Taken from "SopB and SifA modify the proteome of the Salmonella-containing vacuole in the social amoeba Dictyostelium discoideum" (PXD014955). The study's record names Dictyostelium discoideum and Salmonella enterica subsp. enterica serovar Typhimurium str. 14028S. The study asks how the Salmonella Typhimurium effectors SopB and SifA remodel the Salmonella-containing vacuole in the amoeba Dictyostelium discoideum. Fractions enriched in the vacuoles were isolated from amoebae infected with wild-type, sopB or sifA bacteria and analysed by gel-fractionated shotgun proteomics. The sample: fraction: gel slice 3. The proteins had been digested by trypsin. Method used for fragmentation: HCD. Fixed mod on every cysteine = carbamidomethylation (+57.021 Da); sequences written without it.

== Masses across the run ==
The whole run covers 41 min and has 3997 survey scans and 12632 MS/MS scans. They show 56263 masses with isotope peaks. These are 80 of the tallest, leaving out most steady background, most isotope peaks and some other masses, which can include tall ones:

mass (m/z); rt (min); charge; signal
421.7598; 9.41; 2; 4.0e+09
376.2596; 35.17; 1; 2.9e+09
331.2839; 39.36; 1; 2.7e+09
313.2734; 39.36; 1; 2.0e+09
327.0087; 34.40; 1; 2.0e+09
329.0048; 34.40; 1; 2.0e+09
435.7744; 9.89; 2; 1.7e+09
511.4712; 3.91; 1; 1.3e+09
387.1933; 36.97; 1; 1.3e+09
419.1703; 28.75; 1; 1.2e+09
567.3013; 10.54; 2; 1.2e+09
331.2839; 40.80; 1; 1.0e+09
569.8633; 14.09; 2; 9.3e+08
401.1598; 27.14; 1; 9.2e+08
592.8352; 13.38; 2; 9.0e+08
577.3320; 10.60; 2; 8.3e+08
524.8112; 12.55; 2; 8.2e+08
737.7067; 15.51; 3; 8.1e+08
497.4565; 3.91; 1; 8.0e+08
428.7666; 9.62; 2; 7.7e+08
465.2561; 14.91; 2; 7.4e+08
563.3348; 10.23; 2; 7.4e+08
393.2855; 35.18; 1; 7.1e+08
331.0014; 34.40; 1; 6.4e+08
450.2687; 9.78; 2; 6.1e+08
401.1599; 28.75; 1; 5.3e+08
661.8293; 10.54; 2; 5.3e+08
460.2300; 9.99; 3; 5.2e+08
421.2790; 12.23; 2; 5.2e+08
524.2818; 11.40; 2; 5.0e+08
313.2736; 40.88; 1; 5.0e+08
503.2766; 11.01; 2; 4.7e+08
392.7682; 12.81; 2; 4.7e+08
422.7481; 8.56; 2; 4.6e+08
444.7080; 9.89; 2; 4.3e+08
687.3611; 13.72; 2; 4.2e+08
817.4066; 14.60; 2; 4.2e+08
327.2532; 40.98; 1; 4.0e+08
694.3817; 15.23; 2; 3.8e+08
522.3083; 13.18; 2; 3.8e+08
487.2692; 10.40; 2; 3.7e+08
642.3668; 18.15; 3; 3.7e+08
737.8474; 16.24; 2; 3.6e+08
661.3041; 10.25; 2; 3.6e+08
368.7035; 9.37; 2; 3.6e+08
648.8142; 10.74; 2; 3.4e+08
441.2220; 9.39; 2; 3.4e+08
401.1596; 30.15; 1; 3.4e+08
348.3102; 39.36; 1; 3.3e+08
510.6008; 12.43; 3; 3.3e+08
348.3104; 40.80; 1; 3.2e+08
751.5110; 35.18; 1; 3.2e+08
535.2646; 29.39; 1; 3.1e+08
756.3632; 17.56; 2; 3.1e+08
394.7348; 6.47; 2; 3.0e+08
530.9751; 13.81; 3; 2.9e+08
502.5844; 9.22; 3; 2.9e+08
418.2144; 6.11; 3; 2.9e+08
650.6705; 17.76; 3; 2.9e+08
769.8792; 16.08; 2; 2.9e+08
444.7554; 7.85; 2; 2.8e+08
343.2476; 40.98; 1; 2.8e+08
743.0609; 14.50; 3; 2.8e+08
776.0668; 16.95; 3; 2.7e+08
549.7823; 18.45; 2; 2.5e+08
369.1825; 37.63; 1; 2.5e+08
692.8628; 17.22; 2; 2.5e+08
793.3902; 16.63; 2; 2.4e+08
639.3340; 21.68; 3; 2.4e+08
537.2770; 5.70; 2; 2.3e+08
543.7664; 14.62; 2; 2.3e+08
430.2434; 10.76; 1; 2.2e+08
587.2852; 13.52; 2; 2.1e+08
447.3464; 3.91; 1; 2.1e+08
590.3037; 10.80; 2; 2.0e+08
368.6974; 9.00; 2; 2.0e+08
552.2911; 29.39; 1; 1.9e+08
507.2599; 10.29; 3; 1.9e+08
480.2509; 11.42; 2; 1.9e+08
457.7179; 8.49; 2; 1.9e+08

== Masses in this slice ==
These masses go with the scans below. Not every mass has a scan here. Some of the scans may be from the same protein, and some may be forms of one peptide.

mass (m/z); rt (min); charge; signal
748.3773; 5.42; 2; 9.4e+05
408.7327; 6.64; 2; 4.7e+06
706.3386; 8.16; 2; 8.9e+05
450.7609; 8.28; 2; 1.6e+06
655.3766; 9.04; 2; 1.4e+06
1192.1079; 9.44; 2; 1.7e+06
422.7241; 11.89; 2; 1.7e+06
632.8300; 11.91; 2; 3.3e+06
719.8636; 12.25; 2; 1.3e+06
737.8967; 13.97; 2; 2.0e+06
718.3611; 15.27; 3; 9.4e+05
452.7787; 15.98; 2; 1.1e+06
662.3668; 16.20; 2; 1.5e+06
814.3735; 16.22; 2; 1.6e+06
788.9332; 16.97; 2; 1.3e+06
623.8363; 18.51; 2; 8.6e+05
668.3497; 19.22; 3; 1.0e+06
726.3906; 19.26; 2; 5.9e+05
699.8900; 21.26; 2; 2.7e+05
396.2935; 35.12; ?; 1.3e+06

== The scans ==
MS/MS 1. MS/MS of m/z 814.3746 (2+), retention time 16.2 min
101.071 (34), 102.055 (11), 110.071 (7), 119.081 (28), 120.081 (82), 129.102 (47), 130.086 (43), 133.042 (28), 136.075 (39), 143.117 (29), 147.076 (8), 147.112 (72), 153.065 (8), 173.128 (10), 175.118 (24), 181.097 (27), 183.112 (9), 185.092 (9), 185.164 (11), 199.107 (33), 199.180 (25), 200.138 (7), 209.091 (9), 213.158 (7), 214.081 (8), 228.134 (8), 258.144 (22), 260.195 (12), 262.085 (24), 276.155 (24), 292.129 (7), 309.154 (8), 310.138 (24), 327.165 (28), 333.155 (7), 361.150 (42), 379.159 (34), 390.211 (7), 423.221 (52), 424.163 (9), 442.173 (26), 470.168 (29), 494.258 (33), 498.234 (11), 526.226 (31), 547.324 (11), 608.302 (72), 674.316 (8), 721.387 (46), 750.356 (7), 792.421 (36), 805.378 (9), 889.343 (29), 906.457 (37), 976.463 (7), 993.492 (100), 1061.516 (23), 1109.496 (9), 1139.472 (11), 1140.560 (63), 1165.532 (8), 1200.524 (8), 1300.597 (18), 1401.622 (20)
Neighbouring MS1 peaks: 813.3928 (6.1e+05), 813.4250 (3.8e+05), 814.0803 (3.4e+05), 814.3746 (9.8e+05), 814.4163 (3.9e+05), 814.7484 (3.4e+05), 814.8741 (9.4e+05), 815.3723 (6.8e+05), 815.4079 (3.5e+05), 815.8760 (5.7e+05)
Top hit: EPTCFSNAINAFEK, 0.99
Identified fragments:
993.492: y9
120.081: imm(F)
608.302: y5
147.112: y1
1140.560: y10
423.221: y3
129.102: y1-H2O
721.387: y6
130.086: y1-NH3
906.457: y8
792.421: y7
199.107: a2
494.258: y4
470.168: b4-H2O
889.343: b8-H2O
133.042: imm(C(cam))
310.138: b3-H2O
262.085: int. TC
276.155: y2
258.144: y2-H2O
1401.622: y12
1300.597: y11
102.055: a1
209.091: b2-H2O
228.134: int. IN
976.463: y9-NH3
333.155: int. NAF
200.138: int. IN-CO

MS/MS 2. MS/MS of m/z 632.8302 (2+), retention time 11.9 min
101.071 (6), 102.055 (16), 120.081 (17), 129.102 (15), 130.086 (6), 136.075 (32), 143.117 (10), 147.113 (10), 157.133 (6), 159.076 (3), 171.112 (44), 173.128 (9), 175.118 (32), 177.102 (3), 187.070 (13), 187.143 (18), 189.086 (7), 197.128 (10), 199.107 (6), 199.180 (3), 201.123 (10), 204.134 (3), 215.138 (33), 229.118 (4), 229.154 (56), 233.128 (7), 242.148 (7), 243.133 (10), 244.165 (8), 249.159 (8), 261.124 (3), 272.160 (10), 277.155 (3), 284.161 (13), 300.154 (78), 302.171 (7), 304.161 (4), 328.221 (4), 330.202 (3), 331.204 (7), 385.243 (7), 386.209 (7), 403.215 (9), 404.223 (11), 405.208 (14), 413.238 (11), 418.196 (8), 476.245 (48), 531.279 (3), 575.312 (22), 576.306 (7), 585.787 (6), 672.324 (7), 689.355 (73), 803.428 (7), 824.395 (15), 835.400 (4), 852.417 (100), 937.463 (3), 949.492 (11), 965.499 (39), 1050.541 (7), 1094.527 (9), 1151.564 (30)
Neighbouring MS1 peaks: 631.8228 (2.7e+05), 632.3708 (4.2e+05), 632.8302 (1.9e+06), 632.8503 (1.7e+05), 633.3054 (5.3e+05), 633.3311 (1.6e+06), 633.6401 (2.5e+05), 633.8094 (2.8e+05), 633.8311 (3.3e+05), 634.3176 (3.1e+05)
Top hit: LGELYNVATER, 0.99
Identified fragments:
852.417: y7
300.154: b3
689.355: y6
476.245: y4
171.112: b2
965.499: y8
215.138: int. EL-CO
136.075: imm(Y)
175.118: y1
1151.564: y10
575.312: y5
102.055: imm(E)
405.208: y3
187.070: int. GE
413.238: b4
243.133: int. EL
143.117: a2
272.160: a3
249.159: int. LY-CO
418.196: y7-NH3++
385.243: a4
576.306: b5
304.161: y2
159.076: int. GE-CO
277.155: int. LY

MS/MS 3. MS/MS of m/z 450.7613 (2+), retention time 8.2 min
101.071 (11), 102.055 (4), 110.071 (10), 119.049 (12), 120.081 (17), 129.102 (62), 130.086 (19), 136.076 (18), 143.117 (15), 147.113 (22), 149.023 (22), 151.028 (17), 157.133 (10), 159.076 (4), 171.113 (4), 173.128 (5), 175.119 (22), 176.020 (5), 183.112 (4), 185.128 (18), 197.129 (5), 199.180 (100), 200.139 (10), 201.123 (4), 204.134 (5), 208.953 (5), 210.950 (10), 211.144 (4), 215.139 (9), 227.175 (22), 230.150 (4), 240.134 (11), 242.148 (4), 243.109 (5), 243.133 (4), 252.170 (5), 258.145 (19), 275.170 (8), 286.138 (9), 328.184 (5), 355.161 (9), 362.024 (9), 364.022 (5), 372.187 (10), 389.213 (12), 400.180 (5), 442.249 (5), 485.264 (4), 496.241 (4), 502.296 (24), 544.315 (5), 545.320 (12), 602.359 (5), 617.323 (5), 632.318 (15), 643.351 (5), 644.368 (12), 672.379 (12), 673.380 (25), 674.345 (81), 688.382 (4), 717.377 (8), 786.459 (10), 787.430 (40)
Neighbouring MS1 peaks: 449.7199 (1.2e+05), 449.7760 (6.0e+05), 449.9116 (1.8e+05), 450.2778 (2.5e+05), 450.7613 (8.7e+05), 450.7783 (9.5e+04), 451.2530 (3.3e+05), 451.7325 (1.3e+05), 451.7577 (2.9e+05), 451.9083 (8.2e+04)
Top hit: ILGDLNQK, 0.99
Identified fragments:
199.180: a2
674.345: y6
129.102: y1-H2O
787.430: y7
502.296: y4
147.113: y1
227.175: b2
130.086: y1-NH3
258.145: y2-NH3
143.117: int. LG-CO
389.213: y3
101.071: imm(Q)
372.187: y3-NH3
286.138: int. LGD
275.170: y2
442.249: p-NH3++
617.323: y5
400.180: int. GDLN
243.109: int. NQ
171.113: int. LG

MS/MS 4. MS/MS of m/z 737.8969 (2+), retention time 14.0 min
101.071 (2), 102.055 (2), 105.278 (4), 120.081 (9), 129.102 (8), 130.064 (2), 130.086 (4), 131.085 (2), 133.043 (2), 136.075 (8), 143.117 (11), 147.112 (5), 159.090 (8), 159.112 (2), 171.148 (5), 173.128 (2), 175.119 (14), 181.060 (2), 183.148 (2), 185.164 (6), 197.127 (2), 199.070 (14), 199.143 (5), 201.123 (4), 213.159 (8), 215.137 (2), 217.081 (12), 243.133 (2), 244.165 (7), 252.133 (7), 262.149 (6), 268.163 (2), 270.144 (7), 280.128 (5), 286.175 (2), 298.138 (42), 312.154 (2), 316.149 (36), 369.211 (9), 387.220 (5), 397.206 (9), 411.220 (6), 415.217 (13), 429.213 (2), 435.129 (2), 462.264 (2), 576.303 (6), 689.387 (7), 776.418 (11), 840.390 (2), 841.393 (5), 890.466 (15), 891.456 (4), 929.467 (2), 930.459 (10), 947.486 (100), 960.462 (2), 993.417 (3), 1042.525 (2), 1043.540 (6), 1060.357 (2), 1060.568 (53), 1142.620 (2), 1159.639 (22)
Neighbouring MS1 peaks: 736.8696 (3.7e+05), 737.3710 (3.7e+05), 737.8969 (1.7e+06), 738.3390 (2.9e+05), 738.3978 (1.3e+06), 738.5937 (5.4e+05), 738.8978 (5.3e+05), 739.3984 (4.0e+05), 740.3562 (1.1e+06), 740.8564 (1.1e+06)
Top hit: ESVVLGNSLNSLSR, 0.99
Identified fragments:
947.486: y9
1060.568: y10
298.138: b3-H2O
316.149: b3
1159.639: y11
890.466: y8
199.070: b2-H2O
175.119: y1
415.217: b4
217.081: b2
776.418: y7
930.459: y9-NH3
397.206: b4-H2O
213.159: int. VL
689.387: y6
185.164: int. VL-CO
1043.540: y10-NH3
262.149: y2
576.303: y5
387.220: a4
171.148: int. VV-CO
199.143: int. VV
201.123: int. SL
173.128: int. SL-CO
1142.620: y11-NH3
929.467: y9-H2O
286.175: int. SVV
462.264: y4
102.055: a1
268.163: int. SVV-H2O

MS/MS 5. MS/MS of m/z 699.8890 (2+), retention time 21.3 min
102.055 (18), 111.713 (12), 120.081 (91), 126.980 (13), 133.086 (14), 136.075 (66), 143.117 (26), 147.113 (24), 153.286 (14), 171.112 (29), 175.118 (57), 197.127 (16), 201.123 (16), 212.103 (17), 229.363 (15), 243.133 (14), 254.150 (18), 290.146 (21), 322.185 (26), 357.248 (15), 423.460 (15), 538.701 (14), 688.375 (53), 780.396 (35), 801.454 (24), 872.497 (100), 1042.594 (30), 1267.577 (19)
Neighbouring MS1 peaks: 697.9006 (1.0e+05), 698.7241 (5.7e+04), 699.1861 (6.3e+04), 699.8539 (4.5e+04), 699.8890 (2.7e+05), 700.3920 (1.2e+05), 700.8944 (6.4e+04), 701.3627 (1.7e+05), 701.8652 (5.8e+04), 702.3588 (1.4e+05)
Top hit: IGADGIALWLVDR, 0.99
Identified fragments:
872.497: y7
175.118: y1
688.375: y5
1042.594: y9
171.112: b2
143.117: a2
801.454: y6
290.146: y2

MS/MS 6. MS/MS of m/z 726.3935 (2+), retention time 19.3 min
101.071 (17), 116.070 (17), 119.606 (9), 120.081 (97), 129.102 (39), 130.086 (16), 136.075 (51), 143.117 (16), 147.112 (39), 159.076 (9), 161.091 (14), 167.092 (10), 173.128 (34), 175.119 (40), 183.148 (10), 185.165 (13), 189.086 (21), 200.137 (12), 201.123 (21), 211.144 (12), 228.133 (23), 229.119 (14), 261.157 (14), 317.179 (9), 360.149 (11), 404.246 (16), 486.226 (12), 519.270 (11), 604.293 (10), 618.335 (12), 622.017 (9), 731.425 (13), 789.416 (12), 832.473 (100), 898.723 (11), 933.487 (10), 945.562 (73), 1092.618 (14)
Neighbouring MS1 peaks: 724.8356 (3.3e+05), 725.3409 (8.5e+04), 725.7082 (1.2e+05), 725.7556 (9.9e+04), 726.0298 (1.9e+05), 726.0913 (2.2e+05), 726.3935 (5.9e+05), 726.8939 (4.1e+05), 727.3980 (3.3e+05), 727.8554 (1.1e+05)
Top hit: STGNFLTLVDSVAK, 0.99
Identified fragments:
832.473: y8
120.081: imm(F)
945.562: y9
129.102: y1-H2O
147.112: y1
189.086: b2
201.123: y2-NH3
404.246: y4
130.086: y1-NH3
161.091: a2
261.157: int. FL
1092.618: y10
731.425: y7
618.335: y6
200.137: y2-H2O
519.270: y5
360.149: b4
933.487: b9
159.076: int. TG

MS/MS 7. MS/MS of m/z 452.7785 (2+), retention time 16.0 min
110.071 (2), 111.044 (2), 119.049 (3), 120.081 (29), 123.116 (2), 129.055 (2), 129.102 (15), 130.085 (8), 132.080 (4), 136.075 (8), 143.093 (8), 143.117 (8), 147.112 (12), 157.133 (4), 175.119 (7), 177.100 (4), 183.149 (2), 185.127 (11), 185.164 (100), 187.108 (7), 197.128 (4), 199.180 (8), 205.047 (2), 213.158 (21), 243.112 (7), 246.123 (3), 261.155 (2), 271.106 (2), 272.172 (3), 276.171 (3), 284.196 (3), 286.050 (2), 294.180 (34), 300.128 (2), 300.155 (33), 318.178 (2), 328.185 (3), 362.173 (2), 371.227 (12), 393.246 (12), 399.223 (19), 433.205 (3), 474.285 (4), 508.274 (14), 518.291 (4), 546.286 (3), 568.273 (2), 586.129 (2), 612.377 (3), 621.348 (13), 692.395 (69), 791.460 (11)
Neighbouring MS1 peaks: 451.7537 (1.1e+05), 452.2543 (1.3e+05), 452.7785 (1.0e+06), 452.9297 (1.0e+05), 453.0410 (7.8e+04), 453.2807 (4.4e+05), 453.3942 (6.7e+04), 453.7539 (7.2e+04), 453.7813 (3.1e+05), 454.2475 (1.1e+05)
Top hit: LVALDVFK, 0.99
Identified fragments:
185.164: a2
692.395: y6
294.180: y2
300.155: int. ALD
120.081: imm(F)
213.158: b2
399.223: int. VALD
129.102: y1-H2O
508.274: y4
147.112: y1
393.246: y3
791.460: y7
185.127: int. AL
130.085: y1-NH3
157.133: int. AL-CO
328.185: int. LDV
276.171: y2-H2O
284.196: b3

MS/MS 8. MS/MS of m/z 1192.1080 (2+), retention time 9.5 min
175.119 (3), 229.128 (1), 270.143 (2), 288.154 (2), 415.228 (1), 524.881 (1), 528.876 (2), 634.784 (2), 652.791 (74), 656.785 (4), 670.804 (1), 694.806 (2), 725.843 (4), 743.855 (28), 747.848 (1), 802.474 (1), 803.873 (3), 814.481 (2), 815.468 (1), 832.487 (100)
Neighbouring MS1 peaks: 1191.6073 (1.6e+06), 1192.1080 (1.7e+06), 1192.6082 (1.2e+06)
Top hit: unknown

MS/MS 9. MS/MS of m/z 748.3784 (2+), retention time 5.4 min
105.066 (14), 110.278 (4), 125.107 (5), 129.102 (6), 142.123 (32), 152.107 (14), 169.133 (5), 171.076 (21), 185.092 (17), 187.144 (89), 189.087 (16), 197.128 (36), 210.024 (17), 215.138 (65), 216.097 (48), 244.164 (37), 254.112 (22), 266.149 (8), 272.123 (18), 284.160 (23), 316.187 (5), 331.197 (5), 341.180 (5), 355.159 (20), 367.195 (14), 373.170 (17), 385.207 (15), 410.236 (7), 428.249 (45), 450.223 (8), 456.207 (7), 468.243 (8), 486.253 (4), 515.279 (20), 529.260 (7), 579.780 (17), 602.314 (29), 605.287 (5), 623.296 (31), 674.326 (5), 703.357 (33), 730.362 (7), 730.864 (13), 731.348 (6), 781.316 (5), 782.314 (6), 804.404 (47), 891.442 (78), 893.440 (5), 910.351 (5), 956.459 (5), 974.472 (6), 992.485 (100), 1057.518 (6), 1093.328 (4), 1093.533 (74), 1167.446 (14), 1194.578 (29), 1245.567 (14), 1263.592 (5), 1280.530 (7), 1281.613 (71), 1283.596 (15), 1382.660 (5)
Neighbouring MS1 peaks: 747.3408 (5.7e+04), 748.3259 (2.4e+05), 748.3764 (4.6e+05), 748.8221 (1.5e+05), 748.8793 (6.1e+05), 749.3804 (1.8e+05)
Top hit: LTSTTTSTTSSPSPK, 0.99
Identified fragments:
992.485: y10
187.144: a2
891.442: y9
1093.533: y11
1281.613: y13
215.138: b2
804.404: y8
428.249: y4
244.164: y2
197.128: b2-H2O
703.357: y7
1194.578: y12
602.314: y6
284.160: b3-H2O
254.112: int. SSP-H2O
171.076: int. TS-H2O
515.279: y5
272.123: int. SSP
373.170: int. TSSP
185.092: int. SP
189.087: int. TS
385.207: b4-H2O
410.236: y4-H2O
129.102: y1-H2O
974.472: y10-H2O
1263.592: y13-H2O
331.197: y3
1382.660: y14
486.253: b5-H2O

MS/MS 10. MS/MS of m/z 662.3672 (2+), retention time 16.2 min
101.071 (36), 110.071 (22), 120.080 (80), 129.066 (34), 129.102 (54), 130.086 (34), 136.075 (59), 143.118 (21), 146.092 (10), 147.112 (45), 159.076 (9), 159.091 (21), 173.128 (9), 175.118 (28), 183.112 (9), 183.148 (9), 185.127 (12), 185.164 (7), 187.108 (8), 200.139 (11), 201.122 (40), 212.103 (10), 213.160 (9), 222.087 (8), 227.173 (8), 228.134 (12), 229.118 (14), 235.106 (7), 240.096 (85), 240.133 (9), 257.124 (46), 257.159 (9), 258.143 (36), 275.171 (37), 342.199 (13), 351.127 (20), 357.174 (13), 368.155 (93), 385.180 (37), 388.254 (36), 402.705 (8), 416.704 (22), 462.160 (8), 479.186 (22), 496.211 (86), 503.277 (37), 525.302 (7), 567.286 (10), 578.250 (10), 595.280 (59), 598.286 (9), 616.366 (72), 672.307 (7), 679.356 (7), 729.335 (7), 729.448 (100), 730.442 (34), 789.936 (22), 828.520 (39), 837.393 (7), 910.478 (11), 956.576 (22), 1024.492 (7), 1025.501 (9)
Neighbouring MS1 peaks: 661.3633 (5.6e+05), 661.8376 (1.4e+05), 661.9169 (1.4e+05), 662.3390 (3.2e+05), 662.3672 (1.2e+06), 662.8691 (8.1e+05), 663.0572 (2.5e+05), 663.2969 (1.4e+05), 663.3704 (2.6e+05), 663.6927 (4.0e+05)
Top hit: (-17.03)-QQQQVILDLQK, 0.99
Identified fragments:
729.448: y6
368.155: b3
496.211: b4
240.096: b2
616.366: y5
595.280: b5
129.102: y1-H2O
257.124: int. QQ
147.112: y1
201.122: int. LD-CO
828.520: y7
385.180: int. QQQ
503.277: y4
275.171: y2
388.254: y3
258.143: y2-NH3
101.071: imm(Q)
130.086: y1-NH3
479.186: b4-NH3
956.576: y8
351.127: b3-NH3
229.118: int. LD
342.199: int. ILD
357.174: int. DLQ
228.134: int. QV
200.139: int. QV-CO
567.286: a5
578.250: b5-NH3
212.103: a2
257.159: y2-H2O
213.160: int. VI
227.173: int. IL
222.087: b2-H2O
185.164: int. VI-CO

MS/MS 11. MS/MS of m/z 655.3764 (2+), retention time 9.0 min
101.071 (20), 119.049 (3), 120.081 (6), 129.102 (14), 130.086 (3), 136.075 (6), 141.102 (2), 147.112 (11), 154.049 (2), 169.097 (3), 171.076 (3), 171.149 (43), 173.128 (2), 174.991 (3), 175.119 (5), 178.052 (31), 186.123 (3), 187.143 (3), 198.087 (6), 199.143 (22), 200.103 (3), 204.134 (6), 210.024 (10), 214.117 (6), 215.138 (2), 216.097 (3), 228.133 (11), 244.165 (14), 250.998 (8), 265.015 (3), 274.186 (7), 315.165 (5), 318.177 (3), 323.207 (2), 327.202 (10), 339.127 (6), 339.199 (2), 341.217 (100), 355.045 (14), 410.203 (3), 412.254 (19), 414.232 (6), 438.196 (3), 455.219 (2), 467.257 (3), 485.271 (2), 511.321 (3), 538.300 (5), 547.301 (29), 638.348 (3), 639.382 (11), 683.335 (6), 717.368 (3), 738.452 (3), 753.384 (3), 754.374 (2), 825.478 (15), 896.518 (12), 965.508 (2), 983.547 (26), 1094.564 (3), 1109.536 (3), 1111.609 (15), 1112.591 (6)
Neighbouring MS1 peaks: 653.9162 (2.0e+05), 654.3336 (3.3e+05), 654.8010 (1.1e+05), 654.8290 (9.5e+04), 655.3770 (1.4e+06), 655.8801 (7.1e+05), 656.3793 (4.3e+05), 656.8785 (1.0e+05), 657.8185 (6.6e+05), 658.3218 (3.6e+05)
Top hit: VVQSASVQVAPPK, 0.99
Identified fragments:
341.217: y3
171.149: a2
547.301: y11-H2O++
983.547: y10
199.143: b2
101.071: imm(Q)
412.254: y4
825.478: y8
1111.609: y11
244.165: y2
129.102: y1-H2O
896.518: y9
639.382: y6
228.133: int. VQ
147.112: y1
327.202: b3
414.232: b4
198.087: int. QS-H2O
315.165: int. VQS
467.257: b5-H2O
216.097: int. QS
738.452: y7
511.321: y5
130.086: y1-NH3
169.097: int. AP
485.271: b5
323.207: y3-H2O
141.102: int. AP-CO

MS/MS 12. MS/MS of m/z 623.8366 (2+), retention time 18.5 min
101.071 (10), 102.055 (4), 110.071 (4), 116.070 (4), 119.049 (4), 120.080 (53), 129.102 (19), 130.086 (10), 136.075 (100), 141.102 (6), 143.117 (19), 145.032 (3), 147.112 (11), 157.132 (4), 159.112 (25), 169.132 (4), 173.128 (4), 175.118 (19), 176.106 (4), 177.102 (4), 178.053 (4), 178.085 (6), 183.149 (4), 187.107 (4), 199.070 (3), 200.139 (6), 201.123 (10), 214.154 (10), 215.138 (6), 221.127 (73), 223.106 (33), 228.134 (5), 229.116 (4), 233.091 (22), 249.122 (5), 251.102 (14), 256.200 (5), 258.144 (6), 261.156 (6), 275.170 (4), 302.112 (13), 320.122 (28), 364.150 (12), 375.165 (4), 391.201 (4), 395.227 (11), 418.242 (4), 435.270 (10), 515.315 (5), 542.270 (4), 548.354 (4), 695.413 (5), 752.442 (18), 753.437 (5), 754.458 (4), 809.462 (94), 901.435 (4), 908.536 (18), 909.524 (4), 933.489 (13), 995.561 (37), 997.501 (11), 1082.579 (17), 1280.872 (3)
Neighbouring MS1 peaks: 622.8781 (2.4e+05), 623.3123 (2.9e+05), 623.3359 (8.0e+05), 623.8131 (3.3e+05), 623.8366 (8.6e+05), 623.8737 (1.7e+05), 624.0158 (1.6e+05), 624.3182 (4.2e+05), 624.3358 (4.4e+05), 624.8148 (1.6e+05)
Top hit: unidentified

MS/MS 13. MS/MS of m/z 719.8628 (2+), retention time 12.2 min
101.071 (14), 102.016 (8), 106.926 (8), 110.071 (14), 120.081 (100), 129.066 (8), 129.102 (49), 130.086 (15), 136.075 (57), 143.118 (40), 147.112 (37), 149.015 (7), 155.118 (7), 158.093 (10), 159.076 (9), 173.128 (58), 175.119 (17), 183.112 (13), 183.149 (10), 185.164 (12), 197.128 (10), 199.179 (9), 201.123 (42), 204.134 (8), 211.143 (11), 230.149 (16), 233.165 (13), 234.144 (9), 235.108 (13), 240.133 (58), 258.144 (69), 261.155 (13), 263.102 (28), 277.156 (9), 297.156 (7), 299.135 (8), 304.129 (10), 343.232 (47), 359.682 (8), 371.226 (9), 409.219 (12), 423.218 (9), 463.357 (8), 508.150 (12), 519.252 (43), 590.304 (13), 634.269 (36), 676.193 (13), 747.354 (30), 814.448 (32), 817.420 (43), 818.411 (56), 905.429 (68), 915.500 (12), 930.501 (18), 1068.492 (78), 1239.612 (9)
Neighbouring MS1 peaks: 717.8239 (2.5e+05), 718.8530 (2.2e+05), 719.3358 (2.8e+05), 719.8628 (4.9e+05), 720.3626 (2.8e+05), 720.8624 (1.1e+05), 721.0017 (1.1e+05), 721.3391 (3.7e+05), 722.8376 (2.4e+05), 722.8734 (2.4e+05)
Top hit: LSGIYSALDSGNNK, 0.99
Identified fragments:
1068.492: y10
258.144: b3
905.429: y9
240.133: b3-H2O
173.128: a2
136.075: imm(Y)
129.102: y1-H2O
343.232: a4
519.252: y5
201.123: b2
147.112: y1
634.269: y6
747.354: y7
230.149: a3
130.086: y1-NH3
183.112: b2-H2O
261.155: y2
159.076: int. SA
277.156: int. IY
371.226: b4

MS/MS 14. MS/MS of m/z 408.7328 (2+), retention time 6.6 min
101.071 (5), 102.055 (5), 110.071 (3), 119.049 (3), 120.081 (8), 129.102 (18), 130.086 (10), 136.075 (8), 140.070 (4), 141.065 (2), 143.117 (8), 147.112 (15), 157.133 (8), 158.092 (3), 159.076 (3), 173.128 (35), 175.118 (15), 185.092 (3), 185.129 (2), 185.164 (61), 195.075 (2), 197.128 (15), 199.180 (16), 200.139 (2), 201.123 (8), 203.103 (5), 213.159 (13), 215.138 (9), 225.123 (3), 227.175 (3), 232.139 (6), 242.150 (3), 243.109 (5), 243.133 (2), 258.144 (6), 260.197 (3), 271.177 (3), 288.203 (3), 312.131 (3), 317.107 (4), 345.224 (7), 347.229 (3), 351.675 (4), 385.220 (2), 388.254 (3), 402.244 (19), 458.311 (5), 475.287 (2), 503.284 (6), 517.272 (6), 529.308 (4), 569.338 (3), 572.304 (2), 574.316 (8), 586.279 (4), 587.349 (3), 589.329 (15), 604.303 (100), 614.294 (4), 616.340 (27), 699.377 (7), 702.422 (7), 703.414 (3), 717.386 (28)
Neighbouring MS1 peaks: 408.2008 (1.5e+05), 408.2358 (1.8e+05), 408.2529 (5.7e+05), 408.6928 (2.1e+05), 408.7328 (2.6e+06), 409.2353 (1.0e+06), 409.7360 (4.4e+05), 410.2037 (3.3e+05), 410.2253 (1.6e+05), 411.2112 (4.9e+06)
Top hit: VLSDNIR, 0.98
Identified fragments:
604.303: y5
185.164: a2
173.128: int. LS-CO
717.386: y6
402.244: y3
175.118: y1
213.159: b2
201.123: int. LS
699.377: y6-H2O
517.272: y4
317.107: int. SDN
271.177: y2-NH3
158.092: y1-NH3
288.203: y2
385.220: y3-NH3

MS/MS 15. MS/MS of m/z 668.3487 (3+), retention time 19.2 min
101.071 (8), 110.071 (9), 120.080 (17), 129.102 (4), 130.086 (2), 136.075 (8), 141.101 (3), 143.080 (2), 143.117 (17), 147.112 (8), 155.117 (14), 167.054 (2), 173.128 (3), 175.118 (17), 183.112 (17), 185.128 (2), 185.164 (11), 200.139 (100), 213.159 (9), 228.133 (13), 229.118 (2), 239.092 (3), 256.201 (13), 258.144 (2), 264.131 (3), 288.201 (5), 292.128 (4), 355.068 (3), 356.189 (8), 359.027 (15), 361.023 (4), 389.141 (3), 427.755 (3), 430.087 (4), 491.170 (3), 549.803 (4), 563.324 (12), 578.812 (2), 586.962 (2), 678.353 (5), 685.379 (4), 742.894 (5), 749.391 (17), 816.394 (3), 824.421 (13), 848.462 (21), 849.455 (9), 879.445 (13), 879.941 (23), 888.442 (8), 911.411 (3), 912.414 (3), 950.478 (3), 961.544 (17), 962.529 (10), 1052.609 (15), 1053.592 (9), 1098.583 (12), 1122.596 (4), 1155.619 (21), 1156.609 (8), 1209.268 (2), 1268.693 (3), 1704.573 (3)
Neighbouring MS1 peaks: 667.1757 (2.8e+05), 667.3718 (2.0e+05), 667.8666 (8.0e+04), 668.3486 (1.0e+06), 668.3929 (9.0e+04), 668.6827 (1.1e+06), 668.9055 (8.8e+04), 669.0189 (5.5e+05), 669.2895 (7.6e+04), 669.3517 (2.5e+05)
Top hit: NIQYDTLGHLVADQFIR, 0.99
Identified fragments:
200.139: a2
879.941: y15-NH3++
848.462: y7
1155.619: y10
749.391: y6
961.544: y8
120.080: imm(F)
175.118: y1
228.133: b2
879.445: y15-H2O++
824.421: y14++
1098.583: y9
563.324: y4
185.164: int. LV-CO
110.071: imm(H)
213.159: int. LV
136.075: imm(Y)
356.189: b3
101.071: imm(Q)
888.442: y15++
288.201: y2
742.894: y13++
678.353: y5
685.379: y12++
292.128: int. QY
549.803: y9++
1268.693: y11
264.131: int. QY-CO

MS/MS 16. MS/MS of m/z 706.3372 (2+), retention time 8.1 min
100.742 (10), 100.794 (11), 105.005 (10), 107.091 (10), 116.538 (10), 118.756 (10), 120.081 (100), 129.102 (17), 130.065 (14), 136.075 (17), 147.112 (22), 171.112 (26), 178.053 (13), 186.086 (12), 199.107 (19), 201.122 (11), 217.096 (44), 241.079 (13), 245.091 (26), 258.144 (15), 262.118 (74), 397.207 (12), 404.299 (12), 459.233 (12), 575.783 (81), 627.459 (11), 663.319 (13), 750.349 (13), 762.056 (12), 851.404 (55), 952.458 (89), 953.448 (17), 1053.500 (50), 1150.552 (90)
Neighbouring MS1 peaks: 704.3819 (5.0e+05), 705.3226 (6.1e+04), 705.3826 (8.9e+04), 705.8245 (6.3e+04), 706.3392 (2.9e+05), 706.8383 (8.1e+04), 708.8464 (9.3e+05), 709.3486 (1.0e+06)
Top hit: FNPTTTSNSDSIK, 0.99
Identified fragments:
120.081: imm(F)
1150.552: y11
952.458: y9
575.783: y11++
262.118: b2
851.404: y8
1053.500: y10
245.091: b2-NH3
171.112: int. PT-CO
147.112: y1
199.107: int. PT
129.102: y1-H2O
750.349: y7
663.319: y6
201.122: int. SI

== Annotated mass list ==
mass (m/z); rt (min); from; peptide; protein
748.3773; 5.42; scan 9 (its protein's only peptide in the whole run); LTSTTTSTTSSPSPK; Uncharacterized protein (Q54Y28) (rests on one peptide)
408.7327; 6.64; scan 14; VLSDNIR; N-acetyltransferase, non-catalytic subunit (Q54C34)
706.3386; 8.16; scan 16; FNPTTTSNSDSIK; N-acetyltransferase, non-catalytic subunit (Q54C34)
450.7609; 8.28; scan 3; ILGDLNQK; N-acetyltransferase, non-catalytic subunit (Q54C34)
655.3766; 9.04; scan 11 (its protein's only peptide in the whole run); VVQSASVQVAPPK; limD (rests on one peptide)
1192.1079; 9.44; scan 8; unlabelled; -
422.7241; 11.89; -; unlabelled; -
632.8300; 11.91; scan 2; LGELYNVATER; N-acetyltransferase, non-catalytic subunit (Q54C34)
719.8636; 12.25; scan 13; LSGIYSALDSGNNK; N-acetyltransferase, non-catalytic subunit (Q54C34)
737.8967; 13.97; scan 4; ESVVLGNSLNSLSR; N-acetyltransferase, non-catalytic subunit (Q54C34)
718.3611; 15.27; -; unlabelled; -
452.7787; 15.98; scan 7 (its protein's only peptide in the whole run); LVALDVFK; mgp3 (rests on one peptide)
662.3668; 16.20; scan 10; (-17.03)-QQQQVILDLQK; N-acetyltransferase, non-catalytic subunit (Q54C34)
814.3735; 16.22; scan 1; EPTCFSNAINAFEK; N-acetyltransferase, non-catalytic subunit (Q54C34)
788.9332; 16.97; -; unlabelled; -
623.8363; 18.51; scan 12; unlabelled; -
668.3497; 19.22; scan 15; NIQYDTLGHLVADQFIR; N-acetyltransferase, non-catalytic subunit (Q54C34)
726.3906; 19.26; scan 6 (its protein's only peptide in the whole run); STGNFLTLVDSVAK; leuS (rests on one peptide)
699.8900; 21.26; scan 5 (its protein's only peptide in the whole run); IGADGIALWLVDR; L-type lectin-like domain-containing protein (Q8T2J5) (rests on one peptide)
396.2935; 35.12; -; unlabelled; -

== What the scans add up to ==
- Scans 1, 2, 3, 4, 10, 13, 14, 15 and 16: 9 peptides of N-acetyltransferase, non-catalytic subunit (DDB_G0293234, Q54C34). These scans cover residues 5-18, 123-133, 208-218, 221-228, 510-540, 651-663 and 785-805 of its 937 residues.